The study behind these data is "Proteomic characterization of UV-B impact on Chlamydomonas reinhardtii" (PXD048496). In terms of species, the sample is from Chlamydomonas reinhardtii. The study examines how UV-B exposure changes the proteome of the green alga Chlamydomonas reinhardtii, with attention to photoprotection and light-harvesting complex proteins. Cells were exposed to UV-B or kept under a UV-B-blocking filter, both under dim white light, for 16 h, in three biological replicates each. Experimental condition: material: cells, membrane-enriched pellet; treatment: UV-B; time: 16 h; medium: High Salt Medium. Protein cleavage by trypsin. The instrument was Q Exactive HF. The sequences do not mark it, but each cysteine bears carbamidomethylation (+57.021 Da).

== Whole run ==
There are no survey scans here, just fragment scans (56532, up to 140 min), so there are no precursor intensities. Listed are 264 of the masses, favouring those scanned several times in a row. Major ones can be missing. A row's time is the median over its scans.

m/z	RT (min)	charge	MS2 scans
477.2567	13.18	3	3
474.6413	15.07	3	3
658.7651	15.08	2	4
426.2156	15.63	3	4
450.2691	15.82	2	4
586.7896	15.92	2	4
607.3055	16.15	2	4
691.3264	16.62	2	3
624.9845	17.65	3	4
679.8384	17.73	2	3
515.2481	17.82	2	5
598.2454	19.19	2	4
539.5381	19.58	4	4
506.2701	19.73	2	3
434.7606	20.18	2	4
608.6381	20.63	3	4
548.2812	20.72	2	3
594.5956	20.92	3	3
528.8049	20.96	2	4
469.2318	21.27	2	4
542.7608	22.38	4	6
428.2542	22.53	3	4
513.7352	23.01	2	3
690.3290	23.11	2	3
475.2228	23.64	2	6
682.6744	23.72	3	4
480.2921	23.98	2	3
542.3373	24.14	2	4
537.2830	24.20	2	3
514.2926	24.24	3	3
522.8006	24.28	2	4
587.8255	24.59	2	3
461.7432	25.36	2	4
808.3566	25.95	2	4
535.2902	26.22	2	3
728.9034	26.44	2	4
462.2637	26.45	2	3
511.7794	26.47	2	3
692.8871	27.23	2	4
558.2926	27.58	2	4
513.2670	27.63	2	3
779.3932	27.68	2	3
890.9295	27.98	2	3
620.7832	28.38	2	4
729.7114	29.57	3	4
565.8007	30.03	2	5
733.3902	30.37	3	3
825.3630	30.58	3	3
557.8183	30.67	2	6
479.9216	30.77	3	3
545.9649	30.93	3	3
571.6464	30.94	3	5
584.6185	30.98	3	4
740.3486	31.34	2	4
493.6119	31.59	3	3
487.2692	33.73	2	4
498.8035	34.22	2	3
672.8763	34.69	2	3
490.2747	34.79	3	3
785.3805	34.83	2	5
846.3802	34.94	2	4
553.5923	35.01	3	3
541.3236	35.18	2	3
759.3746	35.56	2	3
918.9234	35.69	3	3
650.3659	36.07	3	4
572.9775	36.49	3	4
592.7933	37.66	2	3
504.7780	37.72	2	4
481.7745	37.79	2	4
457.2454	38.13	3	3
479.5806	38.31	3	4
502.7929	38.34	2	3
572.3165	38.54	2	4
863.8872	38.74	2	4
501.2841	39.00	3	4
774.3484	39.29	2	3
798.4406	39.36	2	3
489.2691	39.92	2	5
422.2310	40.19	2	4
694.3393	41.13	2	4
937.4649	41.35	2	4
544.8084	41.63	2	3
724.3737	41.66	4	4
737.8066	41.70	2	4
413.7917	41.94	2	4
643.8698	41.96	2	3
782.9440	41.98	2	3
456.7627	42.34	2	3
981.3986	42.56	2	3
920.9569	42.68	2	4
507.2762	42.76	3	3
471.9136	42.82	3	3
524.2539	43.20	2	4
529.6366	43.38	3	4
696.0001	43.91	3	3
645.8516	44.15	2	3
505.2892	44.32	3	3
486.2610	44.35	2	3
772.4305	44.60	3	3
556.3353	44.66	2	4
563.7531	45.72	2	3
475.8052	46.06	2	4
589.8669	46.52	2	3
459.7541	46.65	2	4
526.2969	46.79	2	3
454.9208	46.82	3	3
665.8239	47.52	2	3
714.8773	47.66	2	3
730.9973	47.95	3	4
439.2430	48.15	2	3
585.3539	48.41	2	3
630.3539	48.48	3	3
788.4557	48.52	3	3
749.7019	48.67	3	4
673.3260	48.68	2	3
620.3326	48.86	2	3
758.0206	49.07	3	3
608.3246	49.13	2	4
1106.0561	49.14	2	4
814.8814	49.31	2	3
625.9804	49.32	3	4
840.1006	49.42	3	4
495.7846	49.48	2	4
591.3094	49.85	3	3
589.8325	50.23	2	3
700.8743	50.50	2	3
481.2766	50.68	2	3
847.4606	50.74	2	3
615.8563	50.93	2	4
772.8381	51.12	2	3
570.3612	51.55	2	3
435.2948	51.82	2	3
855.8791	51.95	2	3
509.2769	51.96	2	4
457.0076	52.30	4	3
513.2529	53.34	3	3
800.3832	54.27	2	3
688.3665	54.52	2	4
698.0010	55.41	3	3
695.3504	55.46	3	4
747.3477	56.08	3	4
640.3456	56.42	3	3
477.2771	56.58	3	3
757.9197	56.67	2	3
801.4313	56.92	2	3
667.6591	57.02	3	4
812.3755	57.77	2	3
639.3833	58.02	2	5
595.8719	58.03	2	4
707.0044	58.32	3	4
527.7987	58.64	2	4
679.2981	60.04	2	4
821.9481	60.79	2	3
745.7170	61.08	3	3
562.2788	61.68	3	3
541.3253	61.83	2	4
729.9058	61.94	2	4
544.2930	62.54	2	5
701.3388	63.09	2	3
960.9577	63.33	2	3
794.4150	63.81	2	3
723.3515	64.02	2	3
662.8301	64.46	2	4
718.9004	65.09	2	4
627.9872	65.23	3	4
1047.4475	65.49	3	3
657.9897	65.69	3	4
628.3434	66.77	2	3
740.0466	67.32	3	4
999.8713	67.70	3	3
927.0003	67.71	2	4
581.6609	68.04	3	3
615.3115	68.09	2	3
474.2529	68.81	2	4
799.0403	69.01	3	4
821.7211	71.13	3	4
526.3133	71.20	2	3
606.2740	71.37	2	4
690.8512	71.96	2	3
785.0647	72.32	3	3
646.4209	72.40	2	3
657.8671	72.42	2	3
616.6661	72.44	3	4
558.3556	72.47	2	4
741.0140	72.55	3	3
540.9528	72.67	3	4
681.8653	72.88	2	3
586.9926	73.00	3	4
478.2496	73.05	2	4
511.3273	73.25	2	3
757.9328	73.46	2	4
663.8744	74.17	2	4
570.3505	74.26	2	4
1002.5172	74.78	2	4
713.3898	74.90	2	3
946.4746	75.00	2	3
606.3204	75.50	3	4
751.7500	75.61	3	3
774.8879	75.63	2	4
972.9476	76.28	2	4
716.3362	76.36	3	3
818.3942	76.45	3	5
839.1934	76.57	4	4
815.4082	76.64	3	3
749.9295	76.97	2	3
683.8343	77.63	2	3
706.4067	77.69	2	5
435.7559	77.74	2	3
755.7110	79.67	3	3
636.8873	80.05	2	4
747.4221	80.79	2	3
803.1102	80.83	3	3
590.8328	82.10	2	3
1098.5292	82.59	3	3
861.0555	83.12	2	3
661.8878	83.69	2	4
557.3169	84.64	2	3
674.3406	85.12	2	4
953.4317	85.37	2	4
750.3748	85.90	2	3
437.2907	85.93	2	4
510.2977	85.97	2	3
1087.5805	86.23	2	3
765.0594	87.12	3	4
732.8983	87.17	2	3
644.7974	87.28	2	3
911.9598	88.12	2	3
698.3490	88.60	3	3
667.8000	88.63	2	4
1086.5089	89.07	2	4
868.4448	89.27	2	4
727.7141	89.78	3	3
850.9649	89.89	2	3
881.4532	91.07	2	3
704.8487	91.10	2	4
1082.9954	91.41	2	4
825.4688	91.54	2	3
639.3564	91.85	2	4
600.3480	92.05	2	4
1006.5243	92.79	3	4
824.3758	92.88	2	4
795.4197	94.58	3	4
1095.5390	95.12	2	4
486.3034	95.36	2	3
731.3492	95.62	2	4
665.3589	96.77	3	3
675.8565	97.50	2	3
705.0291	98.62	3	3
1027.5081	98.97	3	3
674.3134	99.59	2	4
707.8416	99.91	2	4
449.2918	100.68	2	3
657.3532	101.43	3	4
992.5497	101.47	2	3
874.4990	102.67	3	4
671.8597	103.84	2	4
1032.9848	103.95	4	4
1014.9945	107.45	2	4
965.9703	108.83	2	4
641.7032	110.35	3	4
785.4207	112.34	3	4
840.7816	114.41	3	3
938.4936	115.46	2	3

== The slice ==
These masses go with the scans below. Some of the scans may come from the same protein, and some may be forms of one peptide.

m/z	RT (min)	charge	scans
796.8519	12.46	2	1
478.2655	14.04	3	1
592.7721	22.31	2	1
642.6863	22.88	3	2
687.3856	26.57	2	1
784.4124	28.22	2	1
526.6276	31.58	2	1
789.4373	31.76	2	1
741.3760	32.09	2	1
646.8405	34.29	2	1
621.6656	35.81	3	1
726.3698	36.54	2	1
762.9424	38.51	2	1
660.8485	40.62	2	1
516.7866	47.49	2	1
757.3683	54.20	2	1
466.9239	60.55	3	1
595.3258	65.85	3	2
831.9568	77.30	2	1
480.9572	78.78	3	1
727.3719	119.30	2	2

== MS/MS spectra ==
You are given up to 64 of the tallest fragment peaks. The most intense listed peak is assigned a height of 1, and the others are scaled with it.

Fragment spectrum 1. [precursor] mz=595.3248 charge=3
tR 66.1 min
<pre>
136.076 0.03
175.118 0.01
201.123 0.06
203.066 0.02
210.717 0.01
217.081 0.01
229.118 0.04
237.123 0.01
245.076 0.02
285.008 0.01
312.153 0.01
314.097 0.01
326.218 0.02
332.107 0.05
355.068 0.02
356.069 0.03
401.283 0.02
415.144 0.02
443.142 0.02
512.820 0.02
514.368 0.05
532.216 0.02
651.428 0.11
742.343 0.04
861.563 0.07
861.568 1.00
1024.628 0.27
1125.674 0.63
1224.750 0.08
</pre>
Matched peaks: 175.12 y1, 401.28 y3, 514.37 y4, 651.43 y5, 326.22 y5^2, 861.57 y7, 1024.63 y8, 512.82 y8^2, 1125.67 y9, 1224.75 y10, 229.12 b2, 201.12 a2, 203.07 int(SD), 217.08 int(ES), 245.08 int(DE), 314.10 int(ESD-18), 332.11 int(ESD), 136.08 Y immonium
Potential peptides:
1. VESDEVTYPLHIILR, 99%
Source protein: Carboxypeptidase (CHLRE_17g734900v5, A0A2K3CRC1)

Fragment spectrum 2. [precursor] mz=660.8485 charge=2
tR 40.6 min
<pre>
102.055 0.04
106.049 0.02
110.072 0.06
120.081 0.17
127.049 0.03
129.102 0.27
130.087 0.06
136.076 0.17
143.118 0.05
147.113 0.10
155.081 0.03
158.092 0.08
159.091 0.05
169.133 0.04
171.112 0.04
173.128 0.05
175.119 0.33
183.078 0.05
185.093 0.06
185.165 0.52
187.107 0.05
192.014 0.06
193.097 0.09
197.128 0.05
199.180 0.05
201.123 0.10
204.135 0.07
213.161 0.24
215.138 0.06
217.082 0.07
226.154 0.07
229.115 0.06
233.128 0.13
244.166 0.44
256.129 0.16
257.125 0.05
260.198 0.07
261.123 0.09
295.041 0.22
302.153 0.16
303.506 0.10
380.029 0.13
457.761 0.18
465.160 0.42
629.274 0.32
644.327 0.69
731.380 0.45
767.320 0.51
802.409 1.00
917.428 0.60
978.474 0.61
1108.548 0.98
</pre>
Matched peaks: 147.11 y1, 244.17 y2, 644.33 y6, 1108.55 y10, 213.16 b2, 978.47 b9, 129.10 y1-18, 130.09 y1-17, 226.15 y2-18, 185.17 a2, 302.15 int(MGL), 465.16 int(YGED), 102.06 E immonium, 136.08 Y immonium
Potential peptides:
1. IVMGLYGEDVPK, 90%
Source protein: Peptidyl-prolyl cis-trans isomerase (CHLRE_12g544150v5, A8IY43)

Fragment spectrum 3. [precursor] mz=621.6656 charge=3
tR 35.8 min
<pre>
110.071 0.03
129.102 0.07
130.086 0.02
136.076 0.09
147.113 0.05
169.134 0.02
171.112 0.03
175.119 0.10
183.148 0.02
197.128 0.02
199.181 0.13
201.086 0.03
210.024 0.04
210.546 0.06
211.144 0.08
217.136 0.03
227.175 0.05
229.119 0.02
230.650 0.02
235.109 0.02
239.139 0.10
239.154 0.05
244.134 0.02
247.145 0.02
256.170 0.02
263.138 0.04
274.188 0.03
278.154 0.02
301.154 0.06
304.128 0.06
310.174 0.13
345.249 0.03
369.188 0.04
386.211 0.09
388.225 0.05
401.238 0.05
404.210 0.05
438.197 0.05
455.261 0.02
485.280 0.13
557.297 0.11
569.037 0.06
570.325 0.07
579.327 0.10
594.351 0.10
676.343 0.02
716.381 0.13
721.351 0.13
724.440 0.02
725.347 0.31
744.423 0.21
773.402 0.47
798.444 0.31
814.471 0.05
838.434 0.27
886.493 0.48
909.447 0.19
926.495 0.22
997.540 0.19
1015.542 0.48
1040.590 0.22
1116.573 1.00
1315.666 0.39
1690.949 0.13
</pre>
Matched peaks: 175.12 y1, 274.19 y2, 579.33 y5, 716.38 y6, 773.40 y7, 886.49 y8, 1015.54 y9, 1116.57 y10, 1315.67 y12, 227.18 b2, 997.54 y9-18, 199.18 a2, 171.11 int(IG), 235.11 int(YA), 247.15 int(FV), 110.07 H immonium, 136.08 Y immonium
Potential peptides:
1. IIGTYAQTELGHGTFVR, 99%
Source protein: Acyl-coenzyme A oxidase (CHLRE_16g689050v5, A0A2K3CU56)

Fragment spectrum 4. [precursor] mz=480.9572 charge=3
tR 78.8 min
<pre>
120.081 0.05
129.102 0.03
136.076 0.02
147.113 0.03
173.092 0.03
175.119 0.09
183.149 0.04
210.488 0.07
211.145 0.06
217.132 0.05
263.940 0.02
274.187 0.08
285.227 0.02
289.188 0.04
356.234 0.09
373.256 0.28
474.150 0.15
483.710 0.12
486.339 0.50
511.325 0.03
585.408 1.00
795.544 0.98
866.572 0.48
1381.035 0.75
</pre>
Matched peaks: 175.12 y1, 274.19 y2, 373.26 y3, 486.34 y4, 585.41 y5, 795.54 y7, 173.09 b2, 183.15 int(PL-28), 211.15 int(PL), 120.08 F immonium
Potential peptides:
1. ATTGPFAPLVIVVR, 99%
Source protein: Uncharacterized protein (CHLRE_05g242400v5, A8I547)

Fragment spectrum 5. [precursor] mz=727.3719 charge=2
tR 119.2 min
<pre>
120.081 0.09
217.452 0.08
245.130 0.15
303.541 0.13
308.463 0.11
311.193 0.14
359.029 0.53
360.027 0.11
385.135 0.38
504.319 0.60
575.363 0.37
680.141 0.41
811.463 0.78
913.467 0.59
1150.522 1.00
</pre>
Matched peaks: 504.32 y4, 575.36 y5, 385.14 b4, 120.08 F immonium
Potential peptides:
1. [Gln->pyro-Glu]-QASDFSIFAPFLK, 90%
Source protein: Carboxypeptidase (CHLRE_17g734900v5, A0A2K3CRC1)

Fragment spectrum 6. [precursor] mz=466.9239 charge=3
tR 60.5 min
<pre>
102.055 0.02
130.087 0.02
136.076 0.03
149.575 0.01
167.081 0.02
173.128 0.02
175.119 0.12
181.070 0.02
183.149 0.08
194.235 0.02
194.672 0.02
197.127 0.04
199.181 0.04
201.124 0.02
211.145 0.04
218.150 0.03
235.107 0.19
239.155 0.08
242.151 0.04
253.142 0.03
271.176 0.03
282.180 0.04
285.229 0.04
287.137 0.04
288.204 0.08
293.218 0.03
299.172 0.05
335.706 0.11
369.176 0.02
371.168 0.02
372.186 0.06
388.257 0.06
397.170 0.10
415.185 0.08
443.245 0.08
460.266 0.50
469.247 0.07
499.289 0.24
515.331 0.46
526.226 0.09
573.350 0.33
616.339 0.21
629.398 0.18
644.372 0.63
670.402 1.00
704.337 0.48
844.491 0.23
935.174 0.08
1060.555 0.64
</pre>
Matched peaks: 175.12 y1, 288.20 y2, 515.33 y4, 644.37 y5, 844.49 y7, 1060.56 y9, 242.15 b3, 271.18 y2-17, 282.18 int(ALP), 415.19 int(PSET), 102.06 E immonium
Potential peptides:
1. GALPSETVENLLR, 99%
Source protein: 30S ribosomal protein S16, chloroplastic (CHLRE_12g494450v5, A8JDN8)

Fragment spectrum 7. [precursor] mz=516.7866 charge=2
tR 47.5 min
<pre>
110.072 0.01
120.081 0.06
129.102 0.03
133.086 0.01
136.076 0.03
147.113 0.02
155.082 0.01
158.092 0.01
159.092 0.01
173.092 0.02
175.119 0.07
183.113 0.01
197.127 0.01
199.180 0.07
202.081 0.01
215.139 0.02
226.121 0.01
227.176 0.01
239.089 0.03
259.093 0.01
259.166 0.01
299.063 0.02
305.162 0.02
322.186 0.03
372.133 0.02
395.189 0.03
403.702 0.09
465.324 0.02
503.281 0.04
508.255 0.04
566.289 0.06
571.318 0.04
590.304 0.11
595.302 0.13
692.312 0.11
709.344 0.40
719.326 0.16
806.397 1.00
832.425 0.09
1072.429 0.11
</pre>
Matched peaks: 175.12 y1, 322.19 y2, 595.30 y4, 709.34 y5, 806.40 y6, 403.70 y6^2, 227.18 b2, 158.09 y1-17, 305.16 y2-17, 692.31 y5-17, 395.19 y6-17^2, 199.18 a2, 372.13 int(PNC), 120.08 F immonium
Potential peptides:
1. LLPNCLFR, 99%
Source protein: 3-ketoacyl-CoA synthase (CHLRE_17g722150v5, A0A2K3CQF4)

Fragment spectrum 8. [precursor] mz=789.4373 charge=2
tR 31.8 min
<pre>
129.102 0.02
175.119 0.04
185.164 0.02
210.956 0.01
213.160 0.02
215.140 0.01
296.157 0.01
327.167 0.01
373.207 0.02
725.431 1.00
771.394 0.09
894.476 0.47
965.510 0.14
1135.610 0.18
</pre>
Matched peaks: 175.12 y1, 894.48 y8, 965.51 y9, 1135.61 y11, 213.16 b2, 185.16 a2, 215.14 int(LT)
Potential peptides:
1. VLTEGLAPSVAHLDR, 90%
Source protein: Uncharacterized protein (CHLRE_02g111450v5, A8I382)

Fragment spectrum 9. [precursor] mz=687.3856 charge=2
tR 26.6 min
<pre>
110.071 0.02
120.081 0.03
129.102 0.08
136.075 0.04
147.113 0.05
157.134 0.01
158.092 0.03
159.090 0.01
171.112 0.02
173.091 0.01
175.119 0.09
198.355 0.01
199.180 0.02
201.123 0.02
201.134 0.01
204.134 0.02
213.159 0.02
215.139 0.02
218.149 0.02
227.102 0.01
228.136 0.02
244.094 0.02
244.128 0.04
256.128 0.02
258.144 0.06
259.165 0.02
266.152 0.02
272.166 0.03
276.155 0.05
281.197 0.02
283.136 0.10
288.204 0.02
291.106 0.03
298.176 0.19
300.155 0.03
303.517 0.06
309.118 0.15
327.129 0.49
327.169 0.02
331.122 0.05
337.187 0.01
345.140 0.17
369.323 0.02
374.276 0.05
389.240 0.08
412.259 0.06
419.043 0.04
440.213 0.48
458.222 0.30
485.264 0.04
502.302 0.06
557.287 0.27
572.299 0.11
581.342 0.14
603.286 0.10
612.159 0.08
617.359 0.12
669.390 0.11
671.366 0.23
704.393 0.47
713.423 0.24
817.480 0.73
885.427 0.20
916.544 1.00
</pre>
Matched peaks: 147.11 y1, 374.28 y3, 617.36 y6, 704.39 y7, 817.48 y8, 916.54 y9, 244.09 b2, 345.14 b3, 458.22 b4, 557.29 b5, 129.10 y1-18, 327.13 b3-18, 440.21 b4-18, 201.12 int(IS), 213.16 int(LV), 215.14 int(TL), 244.13 int(DK), 258.14 int(ISG), 331.12 int(SGAD)
Potential peptides:
1. [Formyl]-NTTLVISGADKVK, 90%
Source protein: Large ribosomal subunit protein uL6 alpha-beta domain-containing protein (CHLRE_09g415950v5, A8J503)

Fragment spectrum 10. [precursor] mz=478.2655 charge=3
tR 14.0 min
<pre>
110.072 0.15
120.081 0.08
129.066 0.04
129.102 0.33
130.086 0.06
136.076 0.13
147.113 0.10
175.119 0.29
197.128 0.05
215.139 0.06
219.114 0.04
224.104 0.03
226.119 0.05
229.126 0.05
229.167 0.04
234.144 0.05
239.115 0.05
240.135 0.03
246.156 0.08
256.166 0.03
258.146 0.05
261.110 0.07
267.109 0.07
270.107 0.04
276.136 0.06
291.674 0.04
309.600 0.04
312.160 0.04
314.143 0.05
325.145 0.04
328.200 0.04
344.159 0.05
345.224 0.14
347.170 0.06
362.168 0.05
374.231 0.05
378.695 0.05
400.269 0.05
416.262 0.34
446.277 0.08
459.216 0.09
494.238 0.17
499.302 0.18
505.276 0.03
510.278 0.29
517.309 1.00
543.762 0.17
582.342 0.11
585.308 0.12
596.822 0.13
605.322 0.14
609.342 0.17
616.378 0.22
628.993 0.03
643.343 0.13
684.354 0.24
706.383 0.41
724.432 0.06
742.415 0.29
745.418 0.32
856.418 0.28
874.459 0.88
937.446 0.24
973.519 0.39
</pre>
Matched peaks: 175.12 y1, 246.16 y2, 345.22 y3, 416.26 y4, 517.31 y5, 616.38 y6, 745.42 y7, 874.46 y8, 229.13 y2-17, 328.20 y3-17, 499.30 y5-18, 276.14 int(M[Oxidation]K)
Potential peptides:
1. LAM[Oxidation]KVEEVTAVAR, 99%
Source protein: V-SNARE coiled-coil homology domain-containing protein (CHLRE_04g214750v5, A0A2K3DTS0)

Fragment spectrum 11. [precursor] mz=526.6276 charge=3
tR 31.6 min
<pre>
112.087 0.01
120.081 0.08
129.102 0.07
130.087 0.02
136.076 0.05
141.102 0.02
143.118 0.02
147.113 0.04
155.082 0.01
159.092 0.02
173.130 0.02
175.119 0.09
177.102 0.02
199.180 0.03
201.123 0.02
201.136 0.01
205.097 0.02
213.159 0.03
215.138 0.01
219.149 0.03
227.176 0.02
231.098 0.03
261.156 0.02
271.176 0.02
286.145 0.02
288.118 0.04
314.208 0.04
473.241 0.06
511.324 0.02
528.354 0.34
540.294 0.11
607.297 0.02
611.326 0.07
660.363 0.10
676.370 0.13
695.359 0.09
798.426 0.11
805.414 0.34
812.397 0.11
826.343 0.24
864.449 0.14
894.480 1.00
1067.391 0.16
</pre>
Same neutral mass as scan 8, in a different charge state and at about the same time. The peaks in common include that scan's b2, y1 and y8.
Matched peaks: 175.12 y1, 540.29 y4, 611.33 y5, 894.48 y8, 213.16 b2, 314.21 b3, 288.12 int(TEG), 112.09 R-17 immonium
Potential peptides:
1. VLTEGLAPSVAHLDR, 90%
Source protein: Uncharacterized protein (CHLRE_02g111450v5, A8I382)

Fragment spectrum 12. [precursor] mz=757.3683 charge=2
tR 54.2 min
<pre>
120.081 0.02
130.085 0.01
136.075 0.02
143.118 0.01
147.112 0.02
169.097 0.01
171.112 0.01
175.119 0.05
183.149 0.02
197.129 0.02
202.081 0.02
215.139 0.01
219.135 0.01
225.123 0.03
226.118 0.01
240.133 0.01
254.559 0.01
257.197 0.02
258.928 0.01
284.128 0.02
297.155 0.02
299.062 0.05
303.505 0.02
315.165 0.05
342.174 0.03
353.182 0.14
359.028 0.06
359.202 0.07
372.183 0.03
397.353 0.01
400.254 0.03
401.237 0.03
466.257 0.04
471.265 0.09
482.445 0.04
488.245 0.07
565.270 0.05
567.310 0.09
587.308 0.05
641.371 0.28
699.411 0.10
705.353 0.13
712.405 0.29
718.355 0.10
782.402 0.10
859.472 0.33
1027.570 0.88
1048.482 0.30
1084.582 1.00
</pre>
Matched peaks: 175.12 y1, 359.20 y3, 488.25 y4, 587.31 y5, 718.36 y6, 1048.48 y9, 225.12 b2, 353.18 b3, 567.31 b5, 342.17 y3-17, 197.13 a2
Potential peptides:
1. [Gln->pyro-Glu]-QLQLTNDMVEPSR, 99%
Source protein: 3-ketoacyl-CoA synthase (CHLRE_17g722150v5, A0A2K3CQF4)
Probably mixed in: ISGGLGPAFAGLGPAAR, charge 2, m/z 756.42; its peaks: 315.17 b4, 471.27 y5, 641.37 y7, 712.41 y8, 859.47 y9, 1027.57 y11, 1084.58 y12

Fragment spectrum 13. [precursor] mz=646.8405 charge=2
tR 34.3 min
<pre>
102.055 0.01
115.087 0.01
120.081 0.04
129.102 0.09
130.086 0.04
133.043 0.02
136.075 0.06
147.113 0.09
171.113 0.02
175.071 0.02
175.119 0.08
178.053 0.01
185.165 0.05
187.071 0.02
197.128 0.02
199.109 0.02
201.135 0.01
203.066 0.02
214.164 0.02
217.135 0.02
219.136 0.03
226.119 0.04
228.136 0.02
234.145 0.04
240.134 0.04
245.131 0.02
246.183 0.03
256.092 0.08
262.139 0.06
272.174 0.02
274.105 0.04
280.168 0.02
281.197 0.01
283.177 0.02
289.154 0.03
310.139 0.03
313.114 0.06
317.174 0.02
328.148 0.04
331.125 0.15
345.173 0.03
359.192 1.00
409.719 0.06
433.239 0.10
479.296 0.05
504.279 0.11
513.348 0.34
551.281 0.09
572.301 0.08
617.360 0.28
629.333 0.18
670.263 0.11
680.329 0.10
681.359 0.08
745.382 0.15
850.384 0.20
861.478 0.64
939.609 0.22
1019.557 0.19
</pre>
Matched peaks: nothing assigned
Potential peptides: no reliable match

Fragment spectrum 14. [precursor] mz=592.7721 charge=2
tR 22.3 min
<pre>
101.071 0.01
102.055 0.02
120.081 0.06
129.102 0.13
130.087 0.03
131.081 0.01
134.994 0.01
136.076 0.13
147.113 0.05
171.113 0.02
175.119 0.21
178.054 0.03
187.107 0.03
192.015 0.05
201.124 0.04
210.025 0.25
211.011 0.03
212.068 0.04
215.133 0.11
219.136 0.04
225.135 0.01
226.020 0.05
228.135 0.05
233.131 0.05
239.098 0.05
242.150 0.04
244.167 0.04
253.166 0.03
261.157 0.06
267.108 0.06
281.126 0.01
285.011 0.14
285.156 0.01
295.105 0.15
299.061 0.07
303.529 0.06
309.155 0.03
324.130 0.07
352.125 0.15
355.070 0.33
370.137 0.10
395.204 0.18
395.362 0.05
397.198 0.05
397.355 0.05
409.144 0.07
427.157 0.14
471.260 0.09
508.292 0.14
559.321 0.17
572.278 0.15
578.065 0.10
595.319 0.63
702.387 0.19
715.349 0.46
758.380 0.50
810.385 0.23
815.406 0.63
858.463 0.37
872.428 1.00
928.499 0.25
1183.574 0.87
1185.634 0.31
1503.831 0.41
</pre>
Matched peaks: 175.12 y1, 395.20 y3, 508.29 y4, 595.32 y5, 758.38 y6, 815.41 y7, 872.43 y8, 212.07 b3, 370.14 b5, 427.16 b6, 295.11 b4-18, 352.13 b5-18, 409.14 b6-18, 201.12 int(SI), 136.08 Y immonium
Potential peptides:
1. GN[Ammonia-loss]GTGGYSIYGR, 70%
Source protein: Peptidyl-prolyl cis-trans isomerase (CHLRE_12g544150v5, A8IY43), if the peptide is right

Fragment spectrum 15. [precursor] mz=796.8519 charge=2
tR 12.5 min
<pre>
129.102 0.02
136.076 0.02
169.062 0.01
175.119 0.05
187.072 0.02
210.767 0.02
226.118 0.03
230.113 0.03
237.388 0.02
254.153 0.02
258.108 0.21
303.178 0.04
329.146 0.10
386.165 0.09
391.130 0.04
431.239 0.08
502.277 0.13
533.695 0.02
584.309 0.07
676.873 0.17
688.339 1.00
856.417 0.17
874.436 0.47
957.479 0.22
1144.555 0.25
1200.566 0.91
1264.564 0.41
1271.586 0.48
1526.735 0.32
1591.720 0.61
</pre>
Matched peaks: 175.12 y1, 303.18 y2, 431.24 y3, 502.28 y4, 688.34 y6, 874.44 y8, 1264.56 y12, 187.07 b2, 258.11 b3, 329.15 b4, 386.17 b5, 957.48 y9-64, 1200.57 y12-64, 169.06 b2-18, 230.11 a3, 391.13 int(GGEM[Oxidation])
Potential peptides:
1. [Formyl]-SAAAGGEM[Oxidation]SVGEAQQR, 90%
Source protein: Uncharacterized protein (CHLRE_03g172950v5, A0A2K3DX78)

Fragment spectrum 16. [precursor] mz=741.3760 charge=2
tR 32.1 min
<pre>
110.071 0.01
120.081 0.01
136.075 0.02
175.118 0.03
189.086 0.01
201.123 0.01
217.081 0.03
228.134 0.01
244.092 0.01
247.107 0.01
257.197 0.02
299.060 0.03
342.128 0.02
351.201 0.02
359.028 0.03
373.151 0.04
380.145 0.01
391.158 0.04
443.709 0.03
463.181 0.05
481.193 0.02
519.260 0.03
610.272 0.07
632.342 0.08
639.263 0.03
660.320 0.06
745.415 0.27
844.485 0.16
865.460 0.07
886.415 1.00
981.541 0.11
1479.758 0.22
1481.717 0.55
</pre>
Matched peaks: 175.12 y1, 519.26 y4, 632.34 y5, 745.42 y6, 844.49 y7, 981.54 y8, 373.15 b3, 110.07 H immonium, 120.08 F immonium
Potential peptides:
1. [Gln->pyro-Glu]-QFNQHVIIETNR, 99%
Source protein: Magnesium-protoporphyrin IX monomethyl ester [oxidative] cyclase 1, chloroplastic (CRD1, Q9LD46)
Probably mixed in: SEYTLPEGNQWR, charge 2, m/z 740.35; its peaks: 217.08 b2, 380.15 b3, 481.19 b4, 660.32 y5, 886.42 y7

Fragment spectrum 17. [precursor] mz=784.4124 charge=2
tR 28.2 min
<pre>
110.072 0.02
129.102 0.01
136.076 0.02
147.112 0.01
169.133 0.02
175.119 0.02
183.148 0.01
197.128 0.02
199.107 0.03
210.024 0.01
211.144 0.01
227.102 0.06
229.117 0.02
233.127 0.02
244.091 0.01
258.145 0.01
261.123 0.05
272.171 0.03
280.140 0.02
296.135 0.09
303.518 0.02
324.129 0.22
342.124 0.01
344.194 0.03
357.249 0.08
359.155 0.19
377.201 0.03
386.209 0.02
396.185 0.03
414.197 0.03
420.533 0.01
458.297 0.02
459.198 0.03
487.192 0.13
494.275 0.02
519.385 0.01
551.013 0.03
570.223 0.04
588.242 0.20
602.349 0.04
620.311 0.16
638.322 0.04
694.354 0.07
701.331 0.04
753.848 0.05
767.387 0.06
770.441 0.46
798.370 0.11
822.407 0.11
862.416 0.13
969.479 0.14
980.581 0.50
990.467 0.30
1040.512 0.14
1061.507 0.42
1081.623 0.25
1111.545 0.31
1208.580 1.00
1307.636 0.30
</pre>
Matched peaks: 147.11 y1, 357.25 y3, 458.30 y4, 602.35 y6, 770.44 y8, 980.58 y10, 1081.62 y11, 324.13 b3, 487.19 b4, 588.24 b5, 798.37 b7, 129.10 y1-18, 296.14 a3, 459.20 a4, 414.20 int(PAGST), 110.07 H immonium, 136.08 Y immonium
Potential peptides:
1. [Formyl]-TGHYTPIPAGSTPLK, 80%
Source protein: Uncharacterized protein (CHLRE_03g172950v5, A0A2K3DX78), if the peptide is right

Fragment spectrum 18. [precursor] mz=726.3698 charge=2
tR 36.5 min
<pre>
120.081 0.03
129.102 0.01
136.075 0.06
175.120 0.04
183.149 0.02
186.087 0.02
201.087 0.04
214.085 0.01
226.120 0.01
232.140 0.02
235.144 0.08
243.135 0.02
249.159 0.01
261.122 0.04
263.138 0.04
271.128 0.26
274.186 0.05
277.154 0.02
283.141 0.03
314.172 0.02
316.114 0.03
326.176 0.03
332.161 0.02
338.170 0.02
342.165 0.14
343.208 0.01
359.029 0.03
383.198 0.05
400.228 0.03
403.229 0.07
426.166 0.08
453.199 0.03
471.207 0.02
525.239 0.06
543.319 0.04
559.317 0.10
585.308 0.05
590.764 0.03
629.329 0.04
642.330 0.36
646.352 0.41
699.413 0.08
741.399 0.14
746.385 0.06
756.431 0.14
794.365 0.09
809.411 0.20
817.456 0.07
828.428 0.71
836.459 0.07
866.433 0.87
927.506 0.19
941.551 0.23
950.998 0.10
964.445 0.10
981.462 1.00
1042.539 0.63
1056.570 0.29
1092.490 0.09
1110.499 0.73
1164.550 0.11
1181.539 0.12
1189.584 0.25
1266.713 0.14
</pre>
Matched peaks: 175.12 y1, 232.14 y2, 400.23 y4, 585.31 y6, 642.33 y7, 741.40 y8, 828.43 y9, 927.51 y10, 1042.54 y11, 1189.58 y12, 263.14 b2, 525.24 b4, 383.20 y4-17, 235.14 a2, 226.12 int(PAG), 283.14 int(GQP), 426.17 int(YFD), 120.08 F immonium, 136.08 Y immonium
Potential peptides:
1. VYFDVSVGGQPAGR, 99%
Source protein: Peptidyl-prolyl cis-trans isomerase (CHLRE_12g544150v5, A8IY43)

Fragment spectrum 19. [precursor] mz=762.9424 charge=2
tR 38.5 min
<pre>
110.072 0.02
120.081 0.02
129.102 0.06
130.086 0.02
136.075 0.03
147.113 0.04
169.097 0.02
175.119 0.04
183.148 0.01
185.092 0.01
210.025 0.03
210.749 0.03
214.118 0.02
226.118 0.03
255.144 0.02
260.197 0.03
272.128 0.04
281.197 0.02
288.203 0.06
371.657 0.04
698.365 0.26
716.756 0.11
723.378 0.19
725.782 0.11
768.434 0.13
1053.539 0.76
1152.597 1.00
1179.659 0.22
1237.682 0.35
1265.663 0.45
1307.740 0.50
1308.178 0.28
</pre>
Matched peaks: 147.11 y1, 260.20 y2, 272.13 b3, 1053.54 b10, 1152.60 b11, 1265.66 b12, 129.10 y1-18, 130.09 y1-17, 1237.68 a12, 169.10 int(PA)
Potential peptides:
1. [Formyl]-TAALQRPASEVILK, 40%
Source protein: Acyl-coenzyme A oxidase (CHLRE_16g689050v5, A0A2K3CU56), if the peptide is right

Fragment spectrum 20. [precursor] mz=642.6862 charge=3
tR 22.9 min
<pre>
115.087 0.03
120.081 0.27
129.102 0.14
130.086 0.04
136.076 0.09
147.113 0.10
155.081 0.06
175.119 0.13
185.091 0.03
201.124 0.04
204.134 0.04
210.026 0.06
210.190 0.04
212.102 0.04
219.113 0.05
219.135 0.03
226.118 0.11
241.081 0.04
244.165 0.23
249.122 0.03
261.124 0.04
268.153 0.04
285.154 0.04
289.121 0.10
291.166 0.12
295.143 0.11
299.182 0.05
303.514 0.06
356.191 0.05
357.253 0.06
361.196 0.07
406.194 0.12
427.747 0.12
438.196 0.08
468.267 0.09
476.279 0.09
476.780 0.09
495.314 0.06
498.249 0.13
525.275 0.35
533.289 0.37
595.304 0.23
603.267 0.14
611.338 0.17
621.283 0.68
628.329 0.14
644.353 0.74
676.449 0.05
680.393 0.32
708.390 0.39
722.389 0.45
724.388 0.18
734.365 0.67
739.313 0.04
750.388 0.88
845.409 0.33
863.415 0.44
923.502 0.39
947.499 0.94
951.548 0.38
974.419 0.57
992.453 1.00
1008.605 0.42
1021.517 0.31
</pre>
Matched peaks: 147.11 y1, 244.17 y2, 357.25 y3, 427.75 y8^2, 951.55 y9, 476.28 y9^2, 299.18 b3, 525.28 b5, 750.39 b7, 129.10 y1-18, 130.09 y1-17, 644.35 y13-17^2, 115.09 a2, 722.39 a7, 226.12 int(PGA), 595.30 int(PPETLG), 611.34 int(PETLGI), 476.78 y9^2 M+1
Potential peptides:
1. AARPEPQPGAPPETLGIPK, 90%
Source protein: V-SNARE coiled-coil homology domain-containing protein (CHLRE_04g214750v5, A0A2K3DTS0)

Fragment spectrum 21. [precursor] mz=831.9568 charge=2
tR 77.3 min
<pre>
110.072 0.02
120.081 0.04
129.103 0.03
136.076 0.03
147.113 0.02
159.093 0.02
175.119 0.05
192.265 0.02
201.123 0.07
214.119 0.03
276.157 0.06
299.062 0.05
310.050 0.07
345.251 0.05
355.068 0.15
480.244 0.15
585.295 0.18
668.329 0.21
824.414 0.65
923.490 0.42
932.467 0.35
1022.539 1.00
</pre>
Matched peaks: 147.11 y1, 276.16 y2, 480.24 y4, 668.33 y6, 824.41 y8, 923.49 y9, 1022.54 y10, 201.12 b2, 129.10 y1-18, 214.12 int(VN), 120.08 F immonium
Potential peptides:
1. SLVNNLVVGVSTGFEK, 99%
Source protein: Large ribosomal subunit protein uL6 alpha-beta domain-containing protein (CHLRE_09g415950v5, A8J503)

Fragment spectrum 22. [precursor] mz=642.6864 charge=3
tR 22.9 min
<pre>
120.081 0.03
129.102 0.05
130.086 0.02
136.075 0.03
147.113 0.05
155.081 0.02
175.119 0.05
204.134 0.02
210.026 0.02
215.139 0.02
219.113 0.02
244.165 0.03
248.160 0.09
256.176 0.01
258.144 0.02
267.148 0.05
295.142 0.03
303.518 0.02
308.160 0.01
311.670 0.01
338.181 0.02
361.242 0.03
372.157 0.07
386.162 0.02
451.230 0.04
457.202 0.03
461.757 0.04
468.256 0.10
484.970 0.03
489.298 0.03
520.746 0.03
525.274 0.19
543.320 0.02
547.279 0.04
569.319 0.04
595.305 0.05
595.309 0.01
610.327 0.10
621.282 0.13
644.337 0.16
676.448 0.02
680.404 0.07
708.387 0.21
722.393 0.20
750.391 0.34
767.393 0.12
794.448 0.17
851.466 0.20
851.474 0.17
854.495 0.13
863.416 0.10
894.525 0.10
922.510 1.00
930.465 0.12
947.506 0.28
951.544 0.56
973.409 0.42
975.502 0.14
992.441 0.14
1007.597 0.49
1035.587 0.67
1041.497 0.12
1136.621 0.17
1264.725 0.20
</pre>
The same precursor as scan 20 and at about the same time. The peaks in common include that scan's b5, b7, y1, y2 and y9.
Matched peaks: 147.11 y1, 244.17 y2, 854.50 y8, 951.54 y9, 525.27 b5, 311.67 b6^2, 750.39 b7, 975.50 b10, 129.10 y1-18, 130.09 y1-17, 722.39 a7, 947.51 a10
Potential peptides:
1. AARPEPQPGAPPETLGIPK, 90%
Source protein: V-SNARE coiled-coil homology domain-containing protein (CHLRE_04g214750v5, A0A2K3DTS0)
Probably mixed in: RVPDAALAGALTK, charge 2, m/z 641.88; its peaks: 248.16 y2, 256.18 b2, 361.24 y3, 468.26 b4, 489.30 y5, 610.33 b6, 794.45 b8, 851.47 b9, 922.51 b10, 1035.59 b11

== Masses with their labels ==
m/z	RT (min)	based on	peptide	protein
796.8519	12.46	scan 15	[Formyl]-SAAAGGEM[Oxidation]SVGEAQQR	Uncharacterized protein (A0A2K3DX78)
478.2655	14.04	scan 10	LAM[Oxidation]KVEEVTAVAR	V-SNARE coiled-coil homology domain-containing protein (A0A2K3DTS0)
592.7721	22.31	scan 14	GN[Ammonia-loss]GTGGYSIYGR (uncertain)	Peptidyl-prolyl cis-trans isomerase (A8IY43), if the peptide is right
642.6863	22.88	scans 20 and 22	AARPEPQPGAPPETLGIPK	V-SNARE coiled-coil homology domain-containing protein (A0A2K3DTS0)
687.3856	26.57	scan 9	[Formyl]-NTTLVISGADKVK	Large ribosomal subunit protein uL6 alpha-beta domain-containing protein (A8J503)
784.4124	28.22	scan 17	[Formyl]-TGHYTPIPAGSTPLK (uncertain)	Uncharacterized protein (A0A2K3DX78), if the peptide is right
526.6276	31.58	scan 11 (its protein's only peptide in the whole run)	VLTEGLAPSVAHLDR	Uncharacterized protein (A8I382) (rests on one peptide)
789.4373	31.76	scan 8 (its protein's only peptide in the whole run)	VLTEGLAPSVAHLDR	Uncharacterized protein (A8I382) (rests on one peptide)
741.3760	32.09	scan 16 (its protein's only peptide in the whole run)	[Gln->pyro-Glu]-QFNQHVIIETNR	CRD1 (rests on one peptide)
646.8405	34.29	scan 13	not assigned	-
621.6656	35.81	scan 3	IIGTYAQTELGHGTFVR	Acyl-coenzyme A oxidase (A0A2K3CU56)
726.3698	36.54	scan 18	VYFDVSVGGQPAGR	Peptidyl-prolyl cis-trans isomerase (A8IY43)
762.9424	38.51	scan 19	[Formyl]-TAALQRPASEVILK (only a guess)	Acyl-coenzyme A oxidase (A0A2K3CU56), if the peptide is right
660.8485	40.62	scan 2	IVMGLYGEDVPK	Peptidyl-prolyl cis-trans isomerase (A8IY43)
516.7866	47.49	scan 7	LLPNCLFR	3-ketoacyl-CoA synthase (A0A2K3CQF4)
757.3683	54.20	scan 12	[Gln->pyro-Glu]-QLQLTNDMVEPSR	3-ketoacyl-CoA synthase (A0A2K3CQF4)
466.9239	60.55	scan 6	GALPSETVENLLR	30S ribosomal protein S16, chloroplastic (A8JDN8)
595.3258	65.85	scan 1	VESDEVTYPLHIILR	Carboxypeptidase (A0A2K3CRC1)
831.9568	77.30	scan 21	SLVNNLVVGVSTGFEK	Large ribosomal subunit protein uL6 alpha-beta domain-containing protein (A8J503)
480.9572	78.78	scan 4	ATTGPFAPLVIVVR	Uncharacterized protein (A8I547)
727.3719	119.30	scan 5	[Gln->pyro-Glu]-QASDFSIFAPFLK	Carboxypeptidase (A0A2K3CRC1)

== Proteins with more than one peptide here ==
- Scans 1 and 5: 2 peptides of Carboxypeptidase (CHLRE_17g734900v5, A0A2K3CRC1). These scans cover residues 150-162 and 403-417 of its 556 residues.
- Scans 2 and 18: 2 peptides of Peptidyl-prolyl cis-trans isomerase (CHLRE_12g544150v5, A8IY43). These scans cover residues 84-109 of its 243 residues. Scan 14 may belong here too.
- Scans 7 and 12: 2 peptides of 3-ketoacyl-CoA synthase (CHLRE_17g722150v5, A0A2K3CQF4). These scans cover residues 297-304 and 434-446 of its 532 residues.
- Scans 9 and 21: 2 peptides of Large ribosomal subunit protein uL6 alpha-beta domain-containing protein (CHLRE_09g415950v5, A8J503). These scans cover residues 95-110 and 153-165 of its 207 residues.
- Scans 10, 20 and 22: 2 peptides of V-SNARE coiled-coil homology domain-containing protein (CHLRE_04g214750v5, A0A2K3DTS0). These scans cover residues 11-29 and 107-119 of its 205 residues.